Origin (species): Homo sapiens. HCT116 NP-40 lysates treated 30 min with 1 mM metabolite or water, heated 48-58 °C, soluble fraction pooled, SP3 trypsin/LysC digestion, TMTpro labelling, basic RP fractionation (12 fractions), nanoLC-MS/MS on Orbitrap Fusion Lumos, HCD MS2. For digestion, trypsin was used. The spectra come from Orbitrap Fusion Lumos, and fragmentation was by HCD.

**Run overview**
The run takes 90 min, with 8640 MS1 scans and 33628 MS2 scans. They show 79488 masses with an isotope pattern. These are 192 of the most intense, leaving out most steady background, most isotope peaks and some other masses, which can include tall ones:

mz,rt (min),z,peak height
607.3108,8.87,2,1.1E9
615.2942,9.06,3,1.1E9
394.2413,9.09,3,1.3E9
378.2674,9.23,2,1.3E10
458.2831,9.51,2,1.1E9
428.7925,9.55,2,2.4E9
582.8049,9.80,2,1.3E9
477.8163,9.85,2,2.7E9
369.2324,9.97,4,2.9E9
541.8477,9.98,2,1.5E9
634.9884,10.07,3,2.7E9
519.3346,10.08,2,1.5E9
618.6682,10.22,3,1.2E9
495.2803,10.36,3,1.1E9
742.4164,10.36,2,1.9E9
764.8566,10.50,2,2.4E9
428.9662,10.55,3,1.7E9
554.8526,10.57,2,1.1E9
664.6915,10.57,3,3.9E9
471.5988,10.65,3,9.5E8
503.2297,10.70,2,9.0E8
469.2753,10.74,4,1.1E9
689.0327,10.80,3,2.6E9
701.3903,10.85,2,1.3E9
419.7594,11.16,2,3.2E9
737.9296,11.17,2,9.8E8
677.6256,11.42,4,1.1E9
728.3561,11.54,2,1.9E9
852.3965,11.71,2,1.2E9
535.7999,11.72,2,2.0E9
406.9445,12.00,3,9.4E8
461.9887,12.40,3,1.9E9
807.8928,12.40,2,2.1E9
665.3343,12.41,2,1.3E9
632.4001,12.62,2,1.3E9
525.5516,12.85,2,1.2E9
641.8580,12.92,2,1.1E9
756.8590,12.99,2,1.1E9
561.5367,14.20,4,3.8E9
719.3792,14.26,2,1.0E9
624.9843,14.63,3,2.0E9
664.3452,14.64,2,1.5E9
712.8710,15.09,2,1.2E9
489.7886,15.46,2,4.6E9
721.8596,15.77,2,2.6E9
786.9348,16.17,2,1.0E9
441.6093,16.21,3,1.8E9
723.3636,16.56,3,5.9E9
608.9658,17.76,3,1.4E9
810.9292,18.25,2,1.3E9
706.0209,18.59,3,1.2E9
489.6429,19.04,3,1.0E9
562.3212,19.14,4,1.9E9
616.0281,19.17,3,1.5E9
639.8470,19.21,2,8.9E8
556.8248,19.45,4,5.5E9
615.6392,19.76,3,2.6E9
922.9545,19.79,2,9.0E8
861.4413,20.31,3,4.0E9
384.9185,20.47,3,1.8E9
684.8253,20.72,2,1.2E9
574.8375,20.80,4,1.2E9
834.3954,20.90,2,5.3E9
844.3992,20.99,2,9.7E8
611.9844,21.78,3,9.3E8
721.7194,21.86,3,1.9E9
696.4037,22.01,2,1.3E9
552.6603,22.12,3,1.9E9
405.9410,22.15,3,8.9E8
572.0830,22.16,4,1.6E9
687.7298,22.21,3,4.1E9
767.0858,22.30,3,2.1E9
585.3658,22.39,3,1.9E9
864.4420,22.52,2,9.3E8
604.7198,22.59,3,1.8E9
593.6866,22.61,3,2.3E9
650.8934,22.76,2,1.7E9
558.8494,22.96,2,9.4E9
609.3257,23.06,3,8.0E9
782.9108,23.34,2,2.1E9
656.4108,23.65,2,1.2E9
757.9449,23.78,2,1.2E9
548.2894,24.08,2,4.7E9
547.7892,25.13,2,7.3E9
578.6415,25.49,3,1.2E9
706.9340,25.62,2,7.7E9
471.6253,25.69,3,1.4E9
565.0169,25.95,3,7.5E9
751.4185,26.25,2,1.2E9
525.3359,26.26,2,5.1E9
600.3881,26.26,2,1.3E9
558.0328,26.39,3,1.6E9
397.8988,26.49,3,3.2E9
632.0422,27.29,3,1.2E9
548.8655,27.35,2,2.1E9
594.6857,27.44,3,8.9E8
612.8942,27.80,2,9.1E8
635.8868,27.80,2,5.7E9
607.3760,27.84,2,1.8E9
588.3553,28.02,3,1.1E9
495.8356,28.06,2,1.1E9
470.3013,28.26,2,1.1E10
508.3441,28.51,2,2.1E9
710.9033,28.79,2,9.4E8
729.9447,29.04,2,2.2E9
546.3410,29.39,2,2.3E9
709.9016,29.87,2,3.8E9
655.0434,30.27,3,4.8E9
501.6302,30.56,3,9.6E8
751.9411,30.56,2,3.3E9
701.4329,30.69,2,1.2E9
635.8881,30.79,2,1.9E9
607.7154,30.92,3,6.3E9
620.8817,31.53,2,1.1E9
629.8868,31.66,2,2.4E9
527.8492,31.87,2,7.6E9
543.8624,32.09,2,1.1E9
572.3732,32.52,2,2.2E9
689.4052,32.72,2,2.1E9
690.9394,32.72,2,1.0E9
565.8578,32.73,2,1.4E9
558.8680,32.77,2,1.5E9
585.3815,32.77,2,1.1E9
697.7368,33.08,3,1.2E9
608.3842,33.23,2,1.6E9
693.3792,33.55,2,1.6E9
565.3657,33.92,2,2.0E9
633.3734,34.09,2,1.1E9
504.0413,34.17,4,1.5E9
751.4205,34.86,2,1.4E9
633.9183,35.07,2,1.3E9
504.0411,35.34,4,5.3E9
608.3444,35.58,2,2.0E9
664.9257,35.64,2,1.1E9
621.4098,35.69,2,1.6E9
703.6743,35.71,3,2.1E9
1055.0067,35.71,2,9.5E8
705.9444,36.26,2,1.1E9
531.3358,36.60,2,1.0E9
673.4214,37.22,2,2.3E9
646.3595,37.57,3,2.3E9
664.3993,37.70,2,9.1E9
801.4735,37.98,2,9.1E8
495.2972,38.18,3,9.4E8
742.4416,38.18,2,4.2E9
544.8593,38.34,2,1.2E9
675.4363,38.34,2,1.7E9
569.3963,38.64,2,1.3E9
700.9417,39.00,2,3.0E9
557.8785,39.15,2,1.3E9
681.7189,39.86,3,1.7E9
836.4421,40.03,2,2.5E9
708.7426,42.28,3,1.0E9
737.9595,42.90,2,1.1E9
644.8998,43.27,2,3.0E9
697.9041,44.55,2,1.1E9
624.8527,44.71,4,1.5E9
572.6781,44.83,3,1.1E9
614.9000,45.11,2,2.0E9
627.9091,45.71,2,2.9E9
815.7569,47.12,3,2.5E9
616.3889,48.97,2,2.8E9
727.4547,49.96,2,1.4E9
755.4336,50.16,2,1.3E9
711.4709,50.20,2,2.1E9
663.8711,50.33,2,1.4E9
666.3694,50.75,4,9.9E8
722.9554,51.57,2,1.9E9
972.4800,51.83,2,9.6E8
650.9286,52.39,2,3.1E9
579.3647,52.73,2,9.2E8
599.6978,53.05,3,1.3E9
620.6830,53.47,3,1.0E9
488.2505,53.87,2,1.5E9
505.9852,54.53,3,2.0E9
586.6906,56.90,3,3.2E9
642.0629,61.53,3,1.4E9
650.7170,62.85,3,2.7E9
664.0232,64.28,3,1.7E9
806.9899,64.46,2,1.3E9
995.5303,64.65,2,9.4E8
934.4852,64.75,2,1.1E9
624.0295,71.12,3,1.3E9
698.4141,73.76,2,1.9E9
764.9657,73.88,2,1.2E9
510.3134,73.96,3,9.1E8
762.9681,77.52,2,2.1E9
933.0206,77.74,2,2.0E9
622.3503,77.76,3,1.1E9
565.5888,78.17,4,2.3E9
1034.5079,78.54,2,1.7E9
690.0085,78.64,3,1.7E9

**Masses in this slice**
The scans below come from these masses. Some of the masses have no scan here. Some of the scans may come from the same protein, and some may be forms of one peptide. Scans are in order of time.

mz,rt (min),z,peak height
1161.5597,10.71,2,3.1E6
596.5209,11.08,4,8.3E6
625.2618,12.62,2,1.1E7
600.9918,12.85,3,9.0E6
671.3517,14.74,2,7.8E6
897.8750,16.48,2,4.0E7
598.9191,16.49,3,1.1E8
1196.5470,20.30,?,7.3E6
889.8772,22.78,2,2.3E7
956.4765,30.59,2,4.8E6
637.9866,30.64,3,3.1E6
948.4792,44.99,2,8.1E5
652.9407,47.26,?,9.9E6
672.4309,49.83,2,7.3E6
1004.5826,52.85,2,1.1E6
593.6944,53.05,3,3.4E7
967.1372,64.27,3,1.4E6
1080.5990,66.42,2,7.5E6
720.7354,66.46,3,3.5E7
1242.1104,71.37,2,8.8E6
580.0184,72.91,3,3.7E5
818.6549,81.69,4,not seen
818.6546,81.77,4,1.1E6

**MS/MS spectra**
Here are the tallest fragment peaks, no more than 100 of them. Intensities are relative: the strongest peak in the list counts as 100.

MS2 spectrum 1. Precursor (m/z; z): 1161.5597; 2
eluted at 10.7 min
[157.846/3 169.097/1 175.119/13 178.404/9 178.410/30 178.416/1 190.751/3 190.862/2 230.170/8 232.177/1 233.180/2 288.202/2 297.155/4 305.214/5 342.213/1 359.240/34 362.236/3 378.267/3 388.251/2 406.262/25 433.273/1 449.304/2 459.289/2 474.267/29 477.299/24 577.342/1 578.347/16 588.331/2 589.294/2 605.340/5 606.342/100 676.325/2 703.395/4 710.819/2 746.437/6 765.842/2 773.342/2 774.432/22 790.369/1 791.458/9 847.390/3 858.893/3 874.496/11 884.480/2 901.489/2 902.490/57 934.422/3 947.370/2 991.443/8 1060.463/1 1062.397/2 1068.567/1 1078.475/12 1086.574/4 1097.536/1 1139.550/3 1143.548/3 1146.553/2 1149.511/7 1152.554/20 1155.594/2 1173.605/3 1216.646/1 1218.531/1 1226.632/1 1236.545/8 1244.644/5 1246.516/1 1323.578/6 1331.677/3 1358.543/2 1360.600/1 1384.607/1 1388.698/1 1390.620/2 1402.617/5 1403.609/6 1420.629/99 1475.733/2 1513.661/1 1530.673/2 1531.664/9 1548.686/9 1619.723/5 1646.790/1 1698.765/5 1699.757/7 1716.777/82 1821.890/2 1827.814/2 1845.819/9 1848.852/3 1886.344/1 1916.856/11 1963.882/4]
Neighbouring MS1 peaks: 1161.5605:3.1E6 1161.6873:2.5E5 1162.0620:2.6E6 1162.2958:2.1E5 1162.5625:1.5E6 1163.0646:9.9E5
Interpreted peaks:
- 606.342: b3
- 1420.629: y15
- 1716.777: y18
- 902.490: b6
- 359.240: y3
- 474.267: y4
- 406.262: b1
- 477.299: b2
- 774.432: b5
- 1152.554: precursor-H2O++
- 578.347: a3
- 175.119: y1
- 1078.475: y11
- 874.496: a6
- 1916.856: y20
- 1548.686: y16
- 1845.819: y19
- 1531.664: y16-NH3
- 1236.545: y13
- 991.443: y10
- 1149.511: y12
- 1699.757: y18-NH3
- 1403.609: y15-NH3
- 1323.578: y14
- 746.437: a5
- 305.214: whole tag
- 1619.723: y17
- 1402.617: y15-H2O
- 1698.765: y18-H2O
- 1244.644: b10
- 297.155: internal PAQ
- 703.395: b4
- 1086.574: b8
- 1963.882: b18
- 847.390: y8
- 378.267: a1
- 934.422: y9
- 1848.852: b17
- 1331.677: b11
- 1173.605: b9
- 858.893: y18++
- 449.304: a2
- 589.294: y5
- 676.325: y6
- 459.289: b2-H2O
- 710.819: y15++
- 1827.814: y19-H2O
- 765.842: y16-H2O++
- 588.331: b3-H2O
- 884.480: b6-H2O
- 288.202: y2
- 1530.673: y16-H2O
- 773.342: y7-NH3
- 1475.733: b13
- 1155.594: b9-H2O
- 1226.632: b10-H2O
- 1388.698: b12
- 169.097: internal PA
- 1646.790: b15
- 1216.646: a10
- 342.213: y3-NH3
- 1060.463: y11-H2O
- 1218.531: y13-H2O
- 790.369: y7
- 1068.567: b8-H2O
Putative peptide: [+304.2071]-TAEPAQPSSASGSGNSDDAIR - confident, 99%
Protein: Homeobox protein cut-like 1 (CUX1, P39880)

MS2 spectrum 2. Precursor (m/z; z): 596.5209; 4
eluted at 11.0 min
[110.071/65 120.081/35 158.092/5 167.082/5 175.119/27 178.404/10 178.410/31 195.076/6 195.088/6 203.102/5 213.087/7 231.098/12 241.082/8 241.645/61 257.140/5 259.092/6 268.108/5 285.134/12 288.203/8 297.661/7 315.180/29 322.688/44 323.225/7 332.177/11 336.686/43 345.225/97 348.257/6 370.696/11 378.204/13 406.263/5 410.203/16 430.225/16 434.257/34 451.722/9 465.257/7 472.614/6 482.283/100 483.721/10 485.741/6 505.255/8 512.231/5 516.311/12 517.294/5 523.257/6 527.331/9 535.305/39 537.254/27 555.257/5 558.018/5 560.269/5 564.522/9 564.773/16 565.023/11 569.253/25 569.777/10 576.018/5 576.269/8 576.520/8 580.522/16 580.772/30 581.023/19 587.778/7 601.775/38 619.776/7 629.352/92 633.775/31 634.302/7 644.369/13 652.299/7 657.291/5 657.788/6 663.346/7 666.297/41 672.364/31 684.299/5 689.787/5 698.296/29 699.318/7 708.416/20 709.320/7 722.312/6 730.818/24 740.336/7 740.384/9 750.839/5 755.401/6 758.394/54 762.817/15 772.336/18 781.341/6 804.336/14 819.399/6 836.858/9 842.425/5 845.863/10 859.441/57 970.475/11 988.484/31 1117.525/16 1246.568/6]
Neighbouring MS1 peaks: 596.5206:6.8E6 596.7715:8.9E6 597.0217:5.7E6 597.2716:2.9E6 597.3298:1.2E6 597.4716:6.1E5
Interpreted peaks:
- 482.283: y4
- 345.225: y3
- 629.352: y5
- 110.071: H immonium
- 241.645: y4++
- 859.441: y7
- 758.394: y6
- 336.686: b3++
- 535.305: b2
- 120.081: F immonium
- 434.257: b1
- 633.775: b8++
- 988.484: y8
- 672.364: b3
- 580.772: precursor-CH4SO++++ isotope
- 315.180: y5++
- 698.296: b9++
- 175.119: y1
- 569.253: b7++
- 581.023: precursor-CH4SO++++ 2nd isotope
- 410.203: b4++
- 580.522: precursor-CH4SO++++
- 1117.525: y9
- 430.225: y7++
- 762.817: b10++
- 804.336: b11-H2O++
- 644.369: a3
- 285.134: internal FH
- 231.098: internal ET
- 970.475: y8-H2O
- 370.696: y6-H2O++
- 483.721: b5++
- 740.384: y6-H2O
- 288.203: y2
- 241.082: internal EE-H2O
- 213.087: internal ET-H2O
- 465.257: y4-NH3
- 709.320: y12++
- 755.401: b4-CH4SO
- 1246.568: y10
- 259.092: internal EE
- 819.399: b4
- 195.088: internal HG
- 485.741: y8-H2O++
- 203.102: internal ET-CO
- 158.092: y1-NH3
- 517.294: b2-H2O
- 512.231: b6++
- 406.263: a1
- 257.140: internal FH-CO
- 689.787: b9-NH3++
Putative peptide: [+304.2071]-ETHM[+15.9949]M[+15.9949]GNEEETEFHGLR - confident, 99%
Protein: Ribosomal oxygenase 2 (RIOX2, Q8IUF8)

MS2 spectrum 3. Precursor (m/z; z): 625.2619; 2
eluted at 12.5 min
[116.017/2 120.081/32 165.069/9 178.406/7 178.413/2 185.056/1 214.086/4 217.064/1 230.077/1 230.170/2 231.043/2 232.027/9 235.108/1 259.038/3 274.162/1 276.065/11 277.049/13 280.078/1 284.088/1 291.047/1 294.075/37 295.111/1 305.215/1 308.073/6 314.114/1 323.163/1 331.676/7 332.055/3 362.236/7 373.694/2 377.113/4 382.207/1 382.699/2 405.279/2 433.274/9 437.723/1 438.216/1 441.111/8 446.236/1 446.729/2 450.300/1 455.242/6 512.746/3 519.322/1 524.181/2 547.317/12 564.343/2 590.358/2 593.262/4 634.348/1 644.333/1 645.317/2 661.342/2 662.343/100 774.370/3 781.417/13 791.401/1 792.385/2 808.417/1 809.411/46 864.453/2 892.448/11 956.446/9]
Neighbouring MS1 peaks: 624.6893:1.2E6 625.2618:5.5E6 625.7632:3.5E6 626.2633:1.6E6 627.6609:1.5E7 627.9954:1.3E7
Interpreted peaks:
- 662.343: b4
- 809.411: b5
- 294.075: y2
- 120.081: F immonium
- 781.417: a5
- 547.317: b3
- 276.065: y2-H2O
- 892.448: b6-CH4SO
- 956.446: b6
- 433.274: b2
- 441.111: y3
- 362.236: b1
- 308.073: internal M[+15.9949]C[+57.0215]
- 593.262: precursor-CH4SO++
- 377.113: y3-CH4SO
- 645.317: b4-NH3
- 792.385: b5-NH3
- 524.181: y4-CH4SO
- 405.279: a2
- 305.215: whole tag
- 519.322: a3
- 295.111: internal FM[+15.9949]
- 644.333: b4-H2O
- 791.401: b5-H2O
- 280.078: internal M[+15.9949]C[+57.0215]-CO
- 634.348: a4
- 230.077: internal ND
Putative peptide: [+304.2071]-GANDFM[+15.9949]C[+57.0215]D - confident, 99%
Protein: T-complex protein 1 subunit alpha (TCP1, P17987)

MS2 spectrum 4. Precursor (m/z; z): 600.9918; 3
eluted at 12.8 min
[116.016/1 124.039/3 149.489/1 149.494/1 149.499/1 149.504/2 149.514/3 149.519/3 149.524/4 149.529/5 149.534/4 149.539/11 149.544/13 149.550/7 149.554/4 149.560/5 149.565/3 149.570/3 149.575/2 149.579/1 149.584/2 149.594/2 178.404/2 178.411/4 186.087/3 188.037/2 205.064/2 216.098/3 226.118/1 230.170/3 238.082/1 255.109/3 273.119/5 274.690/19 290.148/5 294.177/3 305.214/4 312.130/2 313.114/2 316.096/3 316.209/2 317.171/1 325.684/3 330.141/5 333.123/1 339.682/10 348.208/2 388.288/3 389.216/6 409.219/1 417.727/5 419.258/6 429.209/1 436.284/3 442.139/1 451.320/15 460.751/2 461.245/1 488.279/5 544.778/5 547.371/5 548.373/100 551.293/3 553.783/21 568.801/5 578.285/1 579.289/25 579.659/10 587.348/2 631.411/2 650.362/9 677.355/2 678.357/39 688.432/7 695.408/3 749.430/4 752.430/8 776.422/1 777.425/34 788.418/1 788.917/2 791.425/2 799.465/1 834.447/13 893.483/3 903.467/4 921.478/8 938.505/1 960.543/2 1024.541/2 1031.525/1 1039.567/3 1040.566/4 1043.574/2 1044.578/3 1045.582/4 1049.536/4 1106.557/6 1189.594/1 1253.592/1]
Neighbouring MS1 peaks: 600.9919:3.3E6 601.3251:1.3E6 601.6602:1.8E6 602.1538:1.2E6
Interpreted peaks:
- 548.373: y2
- 678.357: b3
- 777.425: b4
- 579.289: b2
- 274.690: y2++
- 451.320: y1
- 834.447: b5
- 579.659: precursor-CH4SO+++
- 650.362: a3
- 752.430: y4
- 921.478: b6
- 688.432: y4-CH4SO
- 419.258: b1
- 1106.557: b8
- 273.119: internal GSQ
- 330.141: internal GSQG
- 903.467: b6-H2O
- 1049.536: b7
- 749.430: a4
- 305.214: whole tag
- 255.109: internal GSQ-H2O
- 551.293: a2
- 893.483: a6
- 695.408: y3
- 216.098: internal SQ
- 186.087: internal QG
- 960.543: y7-CH4SO
- 316.209: y3-CH4SO++
- 631.411: y3-CH4SO
- 348.208: y3++
- 205.064: internal GM[+15.9949]
- 1024.541: y7
- 333.123: internal QGM[+15.9949]
- 1031.525: b7-H2O
- 1253.592: b9
- 1189.594: b9-CH4SO
Putative peptide: [+304.2071]-NC[+57.0215]VVGSQGM[+15.9949]PK[+304.2071] - confident, 99%
Protein: T-complex protein 1 subunit alpha (TCP1, P17987)

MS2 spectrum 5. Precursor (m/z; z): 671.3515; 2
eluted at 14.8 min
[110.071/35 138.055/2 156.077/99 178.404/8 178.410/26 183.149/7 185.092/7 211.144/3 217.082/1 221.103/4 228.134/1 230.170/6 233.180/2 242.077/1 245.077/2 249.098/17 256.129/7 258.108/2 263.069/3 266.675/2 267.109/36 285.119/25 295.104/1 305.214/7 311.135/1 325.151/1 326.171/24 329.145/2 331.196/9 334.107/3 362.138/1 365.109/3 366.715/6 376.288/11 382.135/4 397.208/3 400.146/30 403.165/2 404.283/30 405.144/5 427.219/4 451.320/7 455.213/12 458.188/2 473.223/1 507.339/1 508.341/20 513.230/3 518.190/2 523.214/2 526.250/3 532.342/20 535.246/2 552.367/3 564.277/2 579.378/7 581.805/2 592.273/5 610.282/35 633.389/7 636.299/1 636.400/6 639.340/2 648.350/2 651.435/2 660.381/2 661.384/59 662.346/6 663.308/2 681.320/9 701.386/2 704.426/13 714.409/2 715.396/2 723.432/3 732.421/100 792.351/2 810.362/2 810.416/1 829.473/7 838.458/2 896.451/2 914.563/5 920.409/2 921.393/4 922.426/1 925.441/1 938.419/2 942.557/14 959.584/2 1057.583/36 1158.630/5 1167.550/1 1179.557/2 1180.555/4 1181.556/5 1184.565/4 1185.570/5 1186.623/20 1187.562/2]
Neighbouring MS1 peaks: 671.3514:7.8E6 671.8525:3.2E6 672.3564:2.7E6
Interpreted peaks:
- 732.421: b4
- 156.077: y1
- 661.384: b3
- 1057.583: b7
- 267.109: y2-H2O
- 110.071: H immonium
- 610.282: y5
- 400.146: y3
- 404.283: b1
- 285.119: y2
- 326.171: internal PID
- 1186.623: b8
- 532.342: b2
- 942.557: b6
- 704.426: a4
- 455.213: internal PIDE
- 376.288: a1
- 681.320: y6
- 305.214: whole tag
- 183.149: internal PI-CO
- 829.473: b5
- 633.389: a3
- 662.346: precursor-H2O++
- 914.563: a6
- 592.273: y5-H2O
- 1158.630: a8
- 921.393: y8-NH3
- 382.135: y3-H2O
- 513.230: y4
- 397.208: internal APID
- 211.144: internal PI
- 810.362: y7
- 329.145: internal QEA
- 245.077: internal DE
- 258.108: internal QE
- 920.409: y8-H2O
- 714.409: b4-H2O
- 938.419: y8
- 715.396: b4-NH3
- 792.351: y7-H2O
- 663.308: y6-H2O
- 217.082: internal DE-CO
- 311.135: internal QEA-H2O
Putative peptide: [+304.2071]-VQEAPIDEH - confident, 99%
Protein: Guanidinoacetate N-methyltransferase (GAMT, Q14353)

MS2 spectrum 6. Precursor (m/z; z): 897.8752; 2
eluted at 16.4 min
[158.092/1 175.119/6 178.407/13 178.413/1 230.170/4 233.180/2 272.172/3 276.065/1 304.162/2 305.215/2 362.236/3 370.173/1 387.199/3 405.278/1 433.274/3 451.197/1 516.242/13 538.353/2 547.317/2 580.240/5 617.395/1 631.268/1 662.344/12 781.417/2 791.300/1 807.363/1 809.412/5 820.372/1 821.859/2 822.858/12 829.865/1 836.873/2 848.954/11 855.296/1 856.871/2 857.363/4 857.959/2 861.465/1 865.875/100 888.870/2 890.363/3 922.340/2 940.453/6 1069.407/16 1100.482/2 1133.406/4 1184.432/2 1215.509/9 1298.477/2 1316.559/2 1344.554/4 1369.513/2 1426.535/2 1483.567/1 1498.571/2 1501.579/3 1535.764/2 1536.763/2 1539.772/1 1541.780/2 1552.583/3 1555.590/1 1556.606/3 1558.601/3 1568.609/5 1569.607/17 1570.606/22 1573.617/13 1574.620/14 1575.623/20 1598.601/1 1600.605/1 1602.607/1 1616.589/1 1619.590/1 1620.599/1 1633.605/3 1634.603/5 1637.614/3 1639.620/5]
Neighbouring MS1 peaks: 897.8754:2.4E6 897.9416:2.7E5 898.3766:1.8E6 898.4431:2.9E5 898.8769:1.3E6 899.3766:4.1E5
Relative to scan 3, the neutral mass is about 545.23 Da heavier. Shared peaks include that scan's b1, b2, b3, b4 and b5.
Interpreted peaks:
- 865.875: precursor-CH4SO++
- 1069.407: y8-CH4SO
- 516.242: y4-CH4SO
- 662.344: b4
- 1215.509: b8
- 175.119: y1
- 940.453: b6
- 580.240: y4
- 809.412: b5
- 1133.406: y8
- 1344.554: b9
- 387.199: y3-CH4SO
- 362.236: b1
- 433.274: b2
- 1316.559: a9
- 888.870: precursor-H2O++
- 1298.477: y10-CH4SO
- 1369.513: y11-CH4SO
- 547.317: b3
- 922.340: y7-CH4SO
- 1100.482: b7
- 781.417: a5
- 1184.432: y9-CH4SO
- 305.215: whole tag
- 304.162: y2
- 1602.607: b11-H2O
- 451.197: y3
- 791.300: y6-CH4SO
- 631.268: y5-CH4SO
- 405.278: a2
- 158.092: y1-NH3
- 855.296: y6
Putative peptide: [+304.2071]-GANDFMC[+57.0215]DEM[+15.9949]ER - confident, 99%
Protein: T-complex protein 1 subunit alpha (TCP1, P17987)

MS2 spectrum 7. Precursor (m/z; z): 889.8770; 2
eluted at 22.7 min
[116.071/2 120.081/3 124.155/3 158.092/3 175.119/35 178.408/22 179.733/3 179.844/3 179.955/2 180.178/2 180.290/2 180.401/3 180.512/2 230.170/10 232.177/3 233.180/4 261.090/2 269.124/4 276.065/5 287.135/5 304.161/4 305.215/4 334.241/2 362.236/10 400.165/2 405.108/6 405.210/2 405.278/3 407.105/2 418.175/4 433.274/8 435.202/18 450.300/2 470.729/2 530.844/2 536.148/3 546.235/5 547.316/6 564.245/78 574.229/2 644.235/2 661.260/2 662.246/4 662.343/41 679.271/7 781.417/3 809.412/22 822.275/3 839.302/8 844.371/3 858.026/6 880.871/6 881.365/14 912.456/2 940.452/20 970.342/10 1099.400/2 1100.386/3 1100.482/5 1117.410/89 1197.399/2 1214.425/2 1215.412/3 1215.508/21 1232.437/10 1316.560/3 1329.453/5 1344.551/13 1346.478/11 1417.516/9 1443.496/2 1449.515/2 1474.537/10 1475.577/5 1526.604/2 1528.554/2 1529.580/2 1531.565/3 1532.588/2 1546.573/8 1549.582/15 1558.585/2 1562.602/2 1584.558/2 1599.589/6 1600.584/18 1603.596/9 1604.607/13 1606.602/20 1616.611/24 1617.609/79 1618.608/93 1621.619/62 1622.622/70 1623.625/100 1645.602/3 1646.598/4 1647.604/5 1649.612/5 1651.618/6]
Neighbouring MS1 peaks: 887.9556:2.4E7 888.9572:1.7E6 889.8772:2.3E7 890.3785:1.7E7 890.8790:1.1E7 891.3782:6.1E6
Against scan 6, the neutral mass is about 16.00 Da lighter. The peaks in common include that scan's b4, b5, b6, b7, b8, b9, y1 and y2. Moved by the same mass: that scan's y3 to 435.202, y4 to 564.245, y6 to 839.302, y8 to 1117.410.
Interpreted peaks:
- 1117.410: y8
- 564.245: y4
- 662.343: b4
- 175.119: y1
- 809.412: b5
- 1215.508: b8
- 940.452: b6
- 435.202: y3
- 881.365: precursor-NH3++
- 1344.551: b9
- 1346.478: y10
- 970.342: y7
- 1232.437: y9
- 362.236: b1
- 1417.516: y11
- 433.274: b2
- 839.302: y6
- 679.271: y5
- 547.316: b3
- 405.108: internal C[+57.0215]DE
- 880.871: precursor-H2O++
- 1329.453: y10-NH3
- 546.235: y4-H2O
- 287.135: y2-NH3
- 1100.482: b7
- 276.065: internal C[+57.0215]D
- 418.175: y3-NH3
- 305.215: whole tag
- 662.246: y5-NH3
- 304.161: y2
- 120.081: F immonium
- 781.417: a5
- 1215.412: y9-NH3
- 1316.560: a9
- 822.275: y6-NH3
- 1100.386: y8-NH3
- 158.092: y1-NH3
- 536.148: internal MC[+57.0215]DE
- 405.278: a2
- 407.105: internal MC[+57.0215]D
- 261.090: internal EM
- 912.456: a6
- 1099.400: y8-H2O
- 661.260: y5-H2O
- 1214.425: y9-H2O
- 334.241: a1
Putative peptide: [+304.2071]-GANDFMC[+57.0215]DEMER - confident, 99%
Protein: T-complex protein 1 subunit alpha (TCP1, P17987)

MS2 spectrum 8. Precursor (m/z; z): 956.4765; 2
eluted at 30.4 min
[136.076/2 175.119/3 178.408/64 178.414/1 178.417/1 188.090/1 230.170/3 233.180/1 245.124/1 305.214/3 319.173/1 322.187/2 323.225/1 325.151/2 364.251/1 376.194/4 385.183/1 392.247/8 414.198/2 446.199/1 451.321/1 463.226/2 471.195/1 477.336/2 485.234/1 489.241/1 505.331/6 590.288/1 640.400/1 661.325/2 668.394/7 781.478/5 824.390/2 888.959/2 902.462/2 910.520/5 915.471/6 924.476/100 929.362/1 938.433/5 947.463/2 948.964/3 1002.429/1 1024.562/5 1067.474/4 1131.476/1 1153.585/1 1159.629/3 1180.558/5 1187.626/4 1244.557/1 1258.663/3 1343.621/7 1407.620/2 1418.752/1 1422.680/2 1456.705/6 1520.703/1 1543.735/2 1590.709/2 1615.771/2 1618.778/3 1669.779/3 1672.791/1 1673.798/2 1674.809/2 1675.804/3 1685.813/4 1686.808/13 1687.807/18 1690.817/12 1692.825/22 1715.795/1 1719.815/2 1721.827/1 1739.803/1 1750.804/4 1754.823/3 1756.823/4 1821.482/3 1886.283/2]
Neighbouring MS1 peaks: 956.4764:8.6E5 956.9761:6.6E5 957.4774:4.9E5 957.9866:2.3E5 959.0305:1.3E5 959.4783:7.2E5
Interpreted peaks:
- 924.476: precursor-CH4SO++
- 392.247: b1
- 668.394: b3
- 1343.621: y12-CH4SO
- 505.331: b2
- 1456.705: y13-CH4SO
- 910.520: b5
- 938.433: y9-CH4SO
- 1024.562: b6
- 1180.558: y11-CH4SO
- 781.478: b4
- 1067.474: y10-CH4SO
- 1187.626: b7
- 175.119: y1
- 1258.663: b8
- 305.214: whole tag
- 1159.629: a7
- 477.336: a2
- 947.463: precursor-H2O++
- 1407.620: y12
- 136.076: Y immonium
- 661.325: y7-CH4SO
- 1719.815: b13-H2O
- 824.390: y8-CH4SO
- 1244.557: y11
- 319.173: y3
- 364.251: a1
- 489.241: y5-CH4SO
- 1002.429: y9
- 640.400: a3
- 245.124: y2-NH3
- 1131.476: y10
- 1520.703: y13
- 590.288: y6-CH4SO
Putative peptide: [+304.2071]-SIYLENYATSM[+15.9949]GSR - confident, 99%
Protein: T-complex protein 1 subunit alpha (TCP1, P17987)

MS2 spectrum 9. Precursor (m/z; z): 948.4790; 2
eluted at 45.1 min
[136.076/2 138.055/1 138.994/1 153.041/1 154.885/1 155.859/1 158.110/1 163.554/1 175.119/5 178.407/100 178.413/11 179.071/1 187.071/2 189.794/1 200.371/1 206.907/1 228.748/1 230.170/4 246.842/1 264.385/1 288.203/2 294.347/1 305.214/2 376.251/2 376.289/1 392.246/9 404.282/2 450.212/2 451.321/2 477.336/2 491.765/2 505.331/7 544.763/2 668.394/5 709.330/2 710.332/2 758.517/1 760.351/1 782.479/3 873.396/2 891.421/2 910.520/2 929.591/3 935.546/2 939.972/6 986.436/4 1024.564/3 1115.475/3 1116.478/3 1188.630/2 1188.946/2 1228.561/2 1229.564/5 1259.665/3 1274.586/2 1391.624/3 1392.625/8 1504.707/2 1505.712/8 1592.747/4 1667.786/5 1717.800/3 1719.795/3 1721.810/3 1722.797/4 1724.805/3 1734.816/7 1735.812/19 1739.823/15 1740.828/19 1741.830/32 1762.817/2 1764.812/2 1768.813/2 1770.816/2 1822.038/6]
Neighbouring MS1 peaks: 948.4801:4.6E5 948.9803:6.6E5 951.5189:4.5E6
Compared with scan 8, this peptide measures about 15.99 Da lighter. Recurring here: scan 8's b1, b2, b3, b5, b6 and y1. Moved by the same mass: scan 8's y9 to 986.436, y10 to 1115.475, y11 to 1228.561, y12 to 1391.624, y13 to 1504.707.
Interpreted peaks:
- 392.246: b1
- 505.331: b2
- 939.972: precursor-NH3++
- 668.394: b3
- 175.119: y1
- 986.436: y9
- 1391.624: y12
- 1116.478: y10 isotope
- 1115.475: y10
- 1024.564: b6
- 910.520: b5
- 477.336: a2
- 1504.707: y13
- 305.214: whole tag
- 1228.561: y11
- 450.212: y4
- 136.076: Y immonium
- 709.330: y7
Putative peptide: [+304.2071]-SIYLENYATSMGSR - confident, 99%
Protein: T-complex protein 1 subunit alpha (TCP1, P17987)

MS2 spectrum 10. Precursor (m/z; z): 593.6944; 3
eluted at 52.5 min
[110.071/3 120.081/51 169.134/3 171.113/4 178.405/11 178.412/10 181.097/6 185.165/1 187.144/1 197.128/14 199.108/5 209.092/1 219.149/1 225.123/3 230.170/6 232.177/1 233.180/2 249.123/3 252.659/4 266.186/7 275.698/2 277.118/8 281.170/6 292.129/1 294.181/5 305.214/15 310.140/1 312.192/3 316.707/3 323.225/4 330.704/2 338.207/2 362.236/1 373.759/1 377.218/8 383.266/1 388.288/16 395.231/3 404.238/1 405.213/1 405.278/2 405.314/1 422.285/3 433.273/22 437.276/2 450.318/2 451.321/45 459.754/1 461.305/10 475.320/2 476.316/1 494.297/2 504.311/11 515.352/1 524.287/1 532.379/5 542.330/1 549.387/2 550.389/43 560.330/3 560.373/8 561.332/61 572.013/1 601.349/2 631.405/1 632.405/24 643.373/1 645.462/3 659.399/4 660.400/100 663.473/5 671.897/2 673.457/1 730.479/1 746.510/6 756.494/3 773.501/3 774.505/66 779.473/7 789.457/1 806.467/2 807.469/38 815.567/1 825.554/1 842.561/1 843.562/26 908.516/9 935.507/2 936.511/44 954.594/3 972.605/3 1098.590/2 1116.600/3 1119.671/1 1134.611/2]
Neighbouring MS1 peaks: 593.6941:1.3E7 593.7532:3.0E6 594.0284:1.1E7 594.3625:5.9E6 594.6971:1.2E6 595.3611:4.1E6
Interpreted peaks:
- 660.400: b4
- 561.332: b3
- 120.081: F immonium
- 451.321: y1
- 936.511: b6
- 550.389: y2
- 807.469: b5
- 843.562: y5
- 632.405: a4
- 433.273: b1
- 305.214: whole tag
- 197.128: internal T[-18.0106]I
- 504.311: b2
- 908.516: a6
- 277.118: internal FE
- 779.473: a5
- 181.097: internal PT[-18.0106]
- 746.510: y4
- 663.473: y3
- 532.379: y2-H2O
- 294.181: internal PT[-18.0106]I
- 972.605: y6
- 169.134: internal T[-18.0106]I-CO
- 422.285: y5++
- 954.594: y6-H2O
- 249.123: internal FE-CO
- 645.462: y3-H2O
- 1116.600: b8
- 275.698: y2++
- 405.278: a1
- 1098.590: b8-H2O
- 825.554: y5-H2O
- 476.316: a2
- 310.140: internal EPT[-18.0106]
- 373.759: y4++
- 292.129: internal EPT[-18.0106]-H2O
- 1119.671: y7
- 789.457: b5-H2O
- 643.373: b4-NH3
Putative peptide: [+304.2071]-QAGVFEPT[-18.0106]IVK[+304.2071] - fairly confident, 90%
Protein: T-complex protein 1 subunit alpha (TCP1, P17987)

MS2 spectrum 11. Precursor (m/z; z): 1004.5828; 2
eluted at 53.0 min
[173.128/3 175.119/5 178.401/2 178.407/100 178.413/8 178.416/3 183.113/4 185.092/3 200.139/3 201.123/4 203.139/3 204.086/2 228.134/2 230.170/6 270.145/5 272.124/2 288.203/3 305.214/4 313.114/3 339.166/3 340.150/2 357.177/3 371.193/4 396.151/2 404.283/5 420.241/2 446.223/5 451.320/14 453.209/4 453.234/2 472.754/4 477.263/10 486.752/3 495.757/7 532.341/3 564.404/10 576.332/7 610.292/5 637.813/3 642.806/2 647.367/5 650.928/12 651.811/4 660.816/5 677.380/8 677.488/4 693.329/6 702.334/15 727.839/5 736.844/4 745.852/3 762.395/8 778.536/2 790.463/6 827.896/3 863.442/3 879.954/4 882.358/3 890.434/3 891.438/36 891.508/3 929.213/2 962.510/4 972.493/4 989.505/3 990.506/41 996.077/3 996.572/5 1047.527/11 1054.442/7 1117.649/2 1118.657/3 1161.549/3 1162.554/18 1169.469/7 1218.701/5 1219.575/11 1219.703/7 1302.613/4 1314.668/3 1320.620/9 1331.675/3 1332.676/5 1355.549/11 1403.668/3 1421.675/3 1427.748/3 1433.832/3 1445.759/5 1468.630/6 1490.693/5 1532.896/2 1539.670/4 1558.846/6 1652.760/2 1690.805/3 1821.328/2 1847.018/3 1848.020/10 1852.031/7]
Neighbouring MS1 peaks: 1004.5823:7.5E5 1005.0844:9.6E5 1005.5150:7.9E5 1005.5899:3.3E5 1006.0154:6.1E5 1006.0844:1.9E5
Interpreted peaks:
- 451.320: y1
- 477.263: b2
- 564.404: y2
- 677.380: b4
- 576.332: b3
- 1219.703: y9 isotope
- 790.463: b5
- 996.572: precursor-NH3++ isotope
- 1218.701: y9
- 1332.676: b11 isotope
- 677.488: y3
- 305.214: whole tag
- 996.077: precursor-NH3++
- 1331.675: b11
- 1118.657: y8 isotope
- 891.508: b6
- 778.536: y4
- 1117.649: y8
Putative peptide: [+304.2071]-GDVTITND[-18.0106]GATILK[+304.2071] - doubtful, 35%; or anything else - leaning, 65%
Protein: T-complex protein 1 subunit alpha (TCP1, P17987) (or a close relative), if the peptide is right

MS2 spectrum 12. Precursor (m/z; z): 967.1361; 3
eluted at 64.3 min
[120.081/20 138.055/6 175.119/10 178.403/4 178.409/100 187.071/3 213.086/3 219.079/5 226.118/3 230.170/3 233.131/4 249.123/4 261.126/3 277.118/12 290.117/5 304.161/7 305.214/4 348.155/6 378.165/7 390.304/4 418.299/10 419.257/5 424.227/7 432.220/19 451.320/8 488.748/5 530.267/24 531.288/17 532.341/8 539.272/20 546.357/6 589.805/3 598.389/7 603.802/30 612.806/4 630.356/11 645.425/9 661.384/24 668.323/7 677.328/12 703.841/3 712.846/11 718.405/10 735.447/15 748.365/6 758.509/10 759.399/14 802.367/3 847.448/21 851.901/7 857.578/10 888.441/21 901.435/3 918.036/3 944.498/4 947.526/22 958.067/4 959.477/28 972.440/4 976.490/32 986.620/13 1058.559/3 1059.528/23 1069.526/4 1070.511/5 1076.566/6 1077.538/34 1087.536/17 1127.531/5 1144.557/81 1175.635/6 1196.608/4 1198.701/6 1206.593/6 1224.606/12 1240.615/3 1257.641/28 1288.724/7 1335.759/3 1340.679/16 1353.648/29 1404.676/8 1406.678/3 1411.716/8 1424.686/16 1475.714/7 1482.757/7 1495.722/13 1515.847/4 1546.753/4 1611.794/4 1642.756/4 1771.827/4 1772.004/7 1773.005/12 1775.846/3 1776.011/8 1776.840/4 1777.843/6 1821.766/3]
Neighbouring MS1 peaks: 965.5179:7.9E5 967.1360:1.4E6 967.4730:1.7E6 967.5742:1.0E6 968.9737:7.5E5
Interpreted peaks:
- 1144.557: y10
- 1077.538: b7
- 976.490: b6
- 1353.648: b9
- 1257.641: y11
- 959.477: y8
- 661.384: b3
- 1059.528: b7-H2O
- 847.448: b5
- 888.441: y7
- 120.081: F immonium
- 432.220: y3
- 531.288: y4
- 1087.536: y9
- 1340.679: y12-CH4SO
- 1424.686: b10
- 759.399: y6
- 1495.722: b11
- 1224.606: b8
- 277.118: internal FE
- 630.356: y5
- 175.119: y1
- 718.405: b4
- 1411.716: y13-CH4SO
- 532.341: b2
- 1404.676: y12
- 1482.757: y14-CH4SO
- 378.165: internal ETF
- 1475.714: y13
- 304.161: y2
- 348.155: internal FEA
- 1206.593: b8-H2O
- 219.079: internal AM[+15.9949]
- 1127.531: y10-NH3
- 419.257: b1
- 290.117: internal AAM[+15.9949]
- 1070.511: y9-NH3
- 305.214: whole tag
- 1642.756: b12
- 249.123: internal TF
- 233.131: internal M[+15.9949]L-CO
- 1546.753: y14
- 1069.526: y9-H2O
- 1611.794: y15-CH4SO
- 1196.608: a8
- 261.126: internal M[+15.9949]L
- 1240.615: y11-NH3
- 1406.678: b10-H2O
- 187.071: internal EG
Putative peptide: [+304.2071]-NLEGEETFEAAM[+15.9949]LGQAEEVVQER - confident, 99%
Protein: T-complex protein 1 subunit alpha (TCP1, P17987)

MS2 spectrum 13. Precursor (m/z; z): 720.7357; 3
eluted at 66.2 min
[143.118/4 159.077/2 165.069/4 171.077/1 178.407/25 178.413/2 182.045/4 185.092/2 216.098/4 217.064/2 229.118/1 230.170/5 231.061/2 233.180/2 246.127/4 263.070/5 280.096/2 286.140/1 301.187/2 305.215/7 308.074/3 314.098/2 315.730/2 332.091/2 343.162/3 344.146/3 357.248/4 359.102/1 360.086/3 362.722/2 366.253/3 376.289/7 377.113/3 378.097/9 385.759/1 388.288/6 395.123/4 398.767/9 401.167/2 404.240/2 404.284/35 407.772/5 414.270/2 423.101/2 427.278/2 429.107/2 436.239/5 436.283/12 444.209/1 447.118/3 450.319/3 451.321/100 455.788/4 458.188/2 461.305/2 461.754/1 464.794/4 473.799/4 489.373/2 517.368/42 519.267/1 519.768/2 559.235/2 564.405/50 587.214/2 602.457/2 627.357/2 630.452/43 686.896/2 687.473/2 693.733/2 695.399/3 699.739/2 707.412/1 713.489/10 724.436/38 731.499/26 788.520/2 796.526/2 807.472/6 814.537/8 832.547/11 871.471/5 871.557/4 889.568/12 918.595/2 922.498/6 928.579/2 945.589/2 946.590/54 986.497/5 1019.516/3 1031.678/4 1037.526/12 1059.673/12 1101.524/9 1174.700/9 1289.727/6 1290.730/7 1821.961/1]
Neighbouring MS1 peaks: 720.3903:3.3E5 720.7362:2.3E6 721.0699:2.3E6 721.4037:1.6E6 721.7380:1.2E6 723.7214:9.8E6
Interpreted peaks:
- 451.321: y1
- 946.590: b7
- 564.405: y2
- 630.452: b3
- 517.368: b2
- 724.436: y3
- 404.284: b1
- 731.499: b4
- 1037.526: y6-CH4SO
- 1059.673: b8
- 889.568: b6
- 832.547: b5
- 713.489: b4-H2O
- 1101.524: y6
- 378.097: internal DDM[+15.9949]
- 1174.700: b9
- 814.537: b5-H2O
- 305.215: whole tag
- 376.289: a1
- 1290.730: b10 isotope
- 1289.727: b10
- 807.472: y4-CH4SO
- 922.498: y5-CH4SO
- 986.497: y5
- 263.070: internal DM[+15.9949]
- 436.239: y4++
- 871.471: y4
- 1031.678: a8
- 871.557: b6-H2O
- 216.098: internal TGG
- 308.074: internal M[+15.9949]C[+57.0215]
- 343.162: internal GGID
- 344.146: internal IDD
- 602.457: a3
- 928.579: b7-H2O
- 404.240: y4-CH4SO++
- 489.373: a2
- 362.722: y3++
- 423.101: internal DM[+15.9949]C[+57.0215]
- 401.167: internal GIDD
- 918.595: a7
- 231.061: internal DD
- 159.077: internal TG
- 286.140: internal GID
- 707.412: y3-NH3
- 229.118: internal ID
Putative peptide: [+304.2071]-VILTTGGIDDM[+15.9949]C[+57.0215]LK[+304.2071] - confident, 99%
Protein: T-complex protein 1 subunit alpha (TCP1, P17987)

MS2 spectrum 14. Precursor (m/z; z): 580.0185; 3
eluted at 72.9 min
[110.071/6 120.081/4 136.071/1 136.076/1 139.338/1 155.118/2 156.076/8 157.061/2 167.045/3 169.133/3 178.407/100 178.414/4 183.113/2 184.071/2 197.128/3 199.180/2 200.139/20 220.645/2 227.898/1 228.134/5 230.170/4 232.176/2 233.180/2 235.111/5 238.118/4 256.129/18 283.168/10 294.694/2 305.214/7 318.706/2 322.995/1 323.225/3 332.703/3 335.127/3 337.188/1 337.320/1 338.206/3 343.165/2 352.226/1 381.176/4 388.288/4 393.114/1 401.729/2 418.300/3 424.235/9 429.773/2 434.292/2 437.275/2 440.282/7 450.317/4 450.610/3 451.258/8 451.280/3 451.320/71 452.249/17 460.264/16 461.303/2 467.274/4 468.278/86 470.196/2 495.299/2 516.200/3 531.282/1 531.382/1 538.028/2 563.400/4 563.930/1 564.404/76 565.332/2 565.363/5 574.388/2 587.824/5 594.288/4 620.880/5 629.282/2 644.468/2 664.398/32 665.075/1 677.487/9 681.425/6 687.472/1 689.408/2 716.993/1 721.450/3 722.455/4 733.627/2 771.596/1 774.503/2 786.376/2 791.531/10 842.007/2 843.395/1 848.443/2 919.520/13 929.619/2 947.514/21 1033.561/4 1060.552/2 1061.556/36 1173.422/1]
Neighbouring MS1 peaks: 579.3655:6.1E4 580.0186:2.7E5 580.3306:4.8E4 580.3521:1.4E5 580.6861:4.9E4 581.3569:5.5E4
Interpreted peaks:
- 468.278: b1
- 564.404: y2
- 451.320: y1
- 1061.556: b7
- 664.398: b3
- 947.514: b6
- 200.139: internal NI-CO
- 919.520: a6
- 791.531: y4
- 677.487: y3
- 305.214: whole tag
- 440.282: a1
- 228.134: internal NI
- 594.288: internal PVN[-17.0265]SVN
- 381.176: internal PVN[-17.0265]S
- 1033.561: a7
- 197.128: internal PV
- 169.133: internal PV-CO
- 565.332: b2
- 434.292: y1-NH3
- 848.443: b5
- 774.503: y4-NH3
- 136.076: Y immonium
Putative peptide: [+304.2071]-YPVN[-17.0265]SVNILK[+304.2071] - leaning, 70%; or anything else - doubtful, 30%
Protein: T-complex protein 1 subunit alpha (TCP1, P17987), if the peptide is right

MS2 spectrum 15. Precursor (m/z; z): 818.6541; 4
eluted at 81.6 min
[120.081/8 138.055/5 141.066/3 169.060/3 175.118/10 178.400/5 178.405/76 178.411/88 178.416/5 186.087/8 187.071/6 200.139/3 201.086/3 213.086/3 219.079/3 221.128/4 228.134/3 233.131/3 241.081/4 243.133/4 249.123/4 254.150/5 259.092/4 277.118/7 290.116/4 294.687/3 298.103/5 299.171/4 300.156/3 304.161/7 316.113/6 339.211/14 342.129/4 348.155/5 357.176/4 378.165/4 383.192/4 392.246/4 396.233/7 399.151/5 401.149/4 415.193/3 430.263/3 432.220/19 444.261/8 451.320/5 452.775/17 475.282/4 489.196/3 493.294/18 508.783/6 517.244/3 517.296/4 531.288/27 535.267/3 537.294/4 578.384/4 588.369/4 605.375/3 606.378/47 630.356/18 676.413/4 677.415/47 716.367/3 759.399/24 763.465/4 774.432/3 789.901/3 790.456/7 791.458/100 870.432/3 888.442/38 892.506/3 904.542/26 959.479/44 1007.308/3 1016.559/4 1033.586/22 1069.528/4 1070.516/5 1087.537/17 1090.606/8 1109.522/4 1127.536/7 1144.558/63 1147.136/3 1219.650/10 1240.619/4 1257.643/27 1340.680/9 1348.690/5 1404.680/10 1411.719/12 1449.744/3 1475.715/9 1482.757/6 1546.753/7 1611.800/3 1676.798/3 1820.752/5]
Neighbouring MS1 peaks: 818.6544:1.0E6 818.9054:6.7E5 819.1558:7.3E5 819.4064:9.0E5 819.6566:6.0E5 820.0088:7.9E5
Against scan 12, the neutral mass is about 372.20 Da heavier. Recurring here: scan 12's y7, y8, y9, y10, y11, y12, y13 and y14. Moved by the same mass: that scan's b1 to 791.458 (b5 here), b2 to 904.542 (b6 here), b3 to 1033.586 (b7 here), b4 to 1090.606 (b8 here), b5 to 1219.650 (b9 here).
Interpreted peaks:
- 791.458: b5
- 1144.558: y10
- 677.415: b4
- 606.378: b3
- 959.479: y8
- 888.442: y7
- 531.288: y4
- 1257.643: y11
- 904.542: b6
- 759.399: y6
- 1033.586: b7
- 432.220: y3
- 630.356: y5
- 493.294: b2
- 1087.537: y9
- 1411.719: y13-CH4SO
- 1404.680: y12
- 175.118: y1
- 1219.650: b9
- 1340.680: y12-CH4SO
- 1475.715: y13
- 186.087: internal AN
- 120.081: F immonium
- 1090.606: b8
- 304.161: y2
- 1127.536: y10-NH3
- 1546.753: y14
- 277.118: internal FE
- 187.071: internal EG
- 1482.757: y14-CH4SO
- 316.113: internal EGE
- 1070.516: y9-NH3
- 1348.690: b10
- 298.103: internal EGE-H2O
- 348.155: internal FEA
- 392.246: b1
- 249.123: internal TF
- 290.116: internal AAM[+15.9949]
- 475.282: b2-H2O
- 1240.619: y11-NH3
- 259.092: internal EE
- 578.384: a3
- 378.165: internal ETF
- 299.171: internal LAN
- 1016.559: b7-NH3
- 588.369: b3-H2O
- 241.081: internal EE-H2O
- 1069.528: y9-H2O
- 357.176: internal NLE
- 763.465: a5
- 243.133: internal LE
- 221.128: internal TF-CO
- 169.060: internal EG-H2O
- 415.193: y3-NH3
- 1449.744: b11
- 870.432: y7-H2O
- 200.139: internal NL-CO
- 535.267: y9-H2O++
- 219.079: internal AM[+15.9949]
- 1611.800: y15-CH4SO
- 228.134: internal NL
- 774.432: b5-NH3
- 201.086: internal EA
- 300.156: internal LEG
Putative peptide: [+304.2071]-STLANLEGEETFEAAM[+15.9949]LGQAEEVVQER - confident, 99%
Protein: T-complex protein 1 subunit alpha (TCP1, P17987)

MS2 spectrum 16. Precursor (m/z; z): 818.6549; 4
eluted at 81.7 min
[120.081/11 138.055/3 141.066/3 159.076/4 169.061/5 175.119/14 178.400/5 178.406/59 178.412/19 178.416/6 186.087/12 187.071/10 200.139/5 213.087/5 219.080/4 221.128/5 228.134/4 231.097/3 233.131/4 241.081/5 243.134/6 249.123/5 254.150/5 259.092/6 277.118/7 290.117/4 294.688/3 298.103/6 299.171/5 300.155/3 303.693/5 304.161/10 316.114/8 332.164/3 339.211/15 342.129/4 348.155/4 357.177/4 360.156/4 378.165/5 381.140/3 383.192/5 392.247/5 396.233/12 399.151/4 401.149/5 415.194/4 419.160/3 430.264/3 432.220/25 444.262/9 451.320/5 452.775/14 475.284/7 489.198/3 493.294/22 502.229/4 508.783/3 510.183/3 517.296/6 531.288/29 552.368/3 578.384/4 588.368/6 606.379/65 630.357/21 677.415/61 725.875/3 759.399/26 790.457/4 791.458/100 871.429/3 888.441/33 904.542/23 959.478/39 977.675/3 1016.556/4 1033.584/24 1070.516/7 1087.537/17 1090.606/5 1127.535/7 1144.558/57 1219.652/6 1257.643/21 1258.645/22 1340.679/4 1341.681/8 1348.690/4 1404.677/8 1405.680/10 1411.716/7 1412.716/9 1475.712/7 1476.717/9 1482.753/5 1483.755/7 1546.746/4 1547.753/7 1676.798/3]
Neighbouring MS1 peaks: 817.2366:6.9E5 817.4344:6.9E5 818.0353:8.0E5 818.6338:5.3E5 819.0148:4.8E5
The same precursor as scan 15 and at about the same time. Recurring here: scan 15's y7, y8, y9, y10, y11, y12, y13 and y14.
Interpreted peaks:
- 791.458: b5
- 606.379: b3
- 677.415: b4
- 1144.558: y10
- 959.478: y8
- 888.441: y7
- 531.288: y4
- 759.399: y6
- 432.220: y3
- 1033.584: b7
- 904.542: b6
- 1258.645: y11 isotope
- 493.294: b2
- 1257.643: y11
- 630.357: y5
- 1087.537: y9
- 175.119: y1
- 186.087: internal AN
- 120.081: F immonium
- 1405.680: y12 isotope
- 187.071: internal EG
- 304.161: y2
- 1412.716: y13-CH4SO isotope
- 1476.717: y13 isotope
- 1404.677: y12
- 316.114: internal EGE
- 1483.755: y14-CH4SO isotope
- 277.118: internal FE
- 1127.535: y10-NH3
- 1475.712: y13
- 1411.716: y13-CH4SO
- 475.284: b2-H2O
- 1070.516: y9-NH3
- 298.103: internal EGE-H2O
- 1219.652: b9
- 588.368: b3-H2O
- 243.134: internal LE
- 259.092: internal EE
- 221.128: internal TF-CO
- 200.139: internal NL-CO
- 1090.606: b8
- 169.061: internal EG-H2O
- 378.165: internal ETF
- 249.123: internal TF
- 1482.753: y14-CH4SO
- 392.247: b1
- 299.171: internal LAN
- 241.081: internal EE-H2O
- 213.087: internal ET-H2O
- 360.156: internal ETF-H2O
- 1340.679: y12-CH4SO
- 578.384: a3
- 219.080: internal AM[+15.9949]
- 290.117: internal AAM[+15.9949]
- 357.177: internal NLE
- 1016.556: b7-NH3
- 1546.746: y14
- 1348.690: b10
- 348.155: internal FEA
- 159.076: internal EG-CO
- 415.194: y3-NH3
- 228.134: internal NL
- 300.155: internal LEG
- 419.160: internal EAAM[+15.9949]
- 332.164: internal AM[+15.9949]L
- 231.097: internal ET
Putative peptide: [+304.2071]-STLANLEGEETFEAAM[+15.9949]LGQAEEVVQER - confident, 99%
Protein: T-complex protein 1 subunit alpha (TCP1, P17987)

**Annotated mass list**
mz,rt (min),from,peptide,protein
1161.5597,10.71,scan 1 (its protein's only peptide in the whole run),[+304.2071]-TAEPAQPSSASGSGNSDDAIR,CUX1 (rests on one peptide)
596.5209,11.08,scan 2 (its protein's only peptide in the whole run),[+304.2071]-ETHM[+15.9949]M[+15.9949]GNEEETEFHGLR,RIOX2 (rests on one peptide)
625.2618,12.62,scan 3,[+304.2071]-GANDFM[+15.9949]C[+57.0215]D,TCP1
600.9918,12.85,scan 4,[+304.2071]-NC[+57.0215]VVGSQGM[+15.9949]PK[+304.2071],TCP1
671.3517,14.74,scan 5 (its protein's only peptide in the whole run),[+304.2071]-VQEAPIDEH,GAMT (rests on one peptide)
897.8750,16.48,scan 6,[+304.2071]-GANDFMC[+57.0215]DEM[+15.9949]ER,TCP1
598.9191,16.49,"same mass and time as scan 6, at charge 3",[+304.2071]-GANDFMC[+57.0215]DEM[+15.9949]ER,TCP1
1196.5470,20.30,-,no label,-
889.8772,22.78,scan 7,[+304.2071]-GANDFMC[+57.0215]DEMER,TCP1
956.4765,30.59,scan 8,[+304.2071]-SIYLENYATSM[+15.9949]GSR,TCP1
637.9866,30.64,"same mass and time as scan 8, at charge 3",[+304.2071]-SIYLENYATSM[+15.9949]GSR,TCP1
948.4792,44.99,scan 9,[+304.2071]-SIYLENYATSMGSR,TCP1
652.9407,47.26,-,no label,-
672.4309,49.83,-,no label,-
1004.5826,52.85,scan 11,[+304.2071]-GDVTITND[-18.0106]GATILK[+304.2071] (only a guess),"TCP1 (or a close relative), if the peptide is right"
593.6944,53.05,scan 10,[+304.2071]-QAGVFEPT[-18.0106]IVK[+304.2071],TCP1
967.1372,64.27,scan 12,[+304.2071]-NLEGEETFEAAM[+15.9949]LGQAEEVVQER,TCP1
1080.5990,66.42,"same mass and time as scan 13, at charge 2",[+304.2071]-VILTTGGIDDM[+15.9949]C[+57.0215]LK[+304.2071],TCP1
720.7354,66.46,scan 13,[+304.2071]-VILTTGGIDDM[+15.9949]C[+57.0215]LK[+304.2071],TCP1
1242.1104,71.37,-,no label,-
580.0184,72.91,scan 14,[+304.2071]-YPVN[-17.0265]SVNILK[+304.2071] (uncertain),"TCP1, if the peptide is right"
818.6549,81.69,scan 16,[+304.2071]-STLANLEGEETFEAAM[+15.9949]LGQAEEVVQER,TCP1
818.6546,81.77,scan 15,[+304.2071]-STLANLEGEETFEAAM[+15.9949]LGQAEEVVQER,TCP1

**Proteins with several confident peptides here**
- Scans 3, 4, 6, 7, 8, 9, 10, 12, 13, 15 and 16: 8 peptides of T-complex protein 1 subunit alpha (TCP1, P17987). These scans cover residues 217-227, 285-298, 329-355, 379-390, 420-433 and 500-510 of its 556 residues. Scans 11 and 14 may belong here too.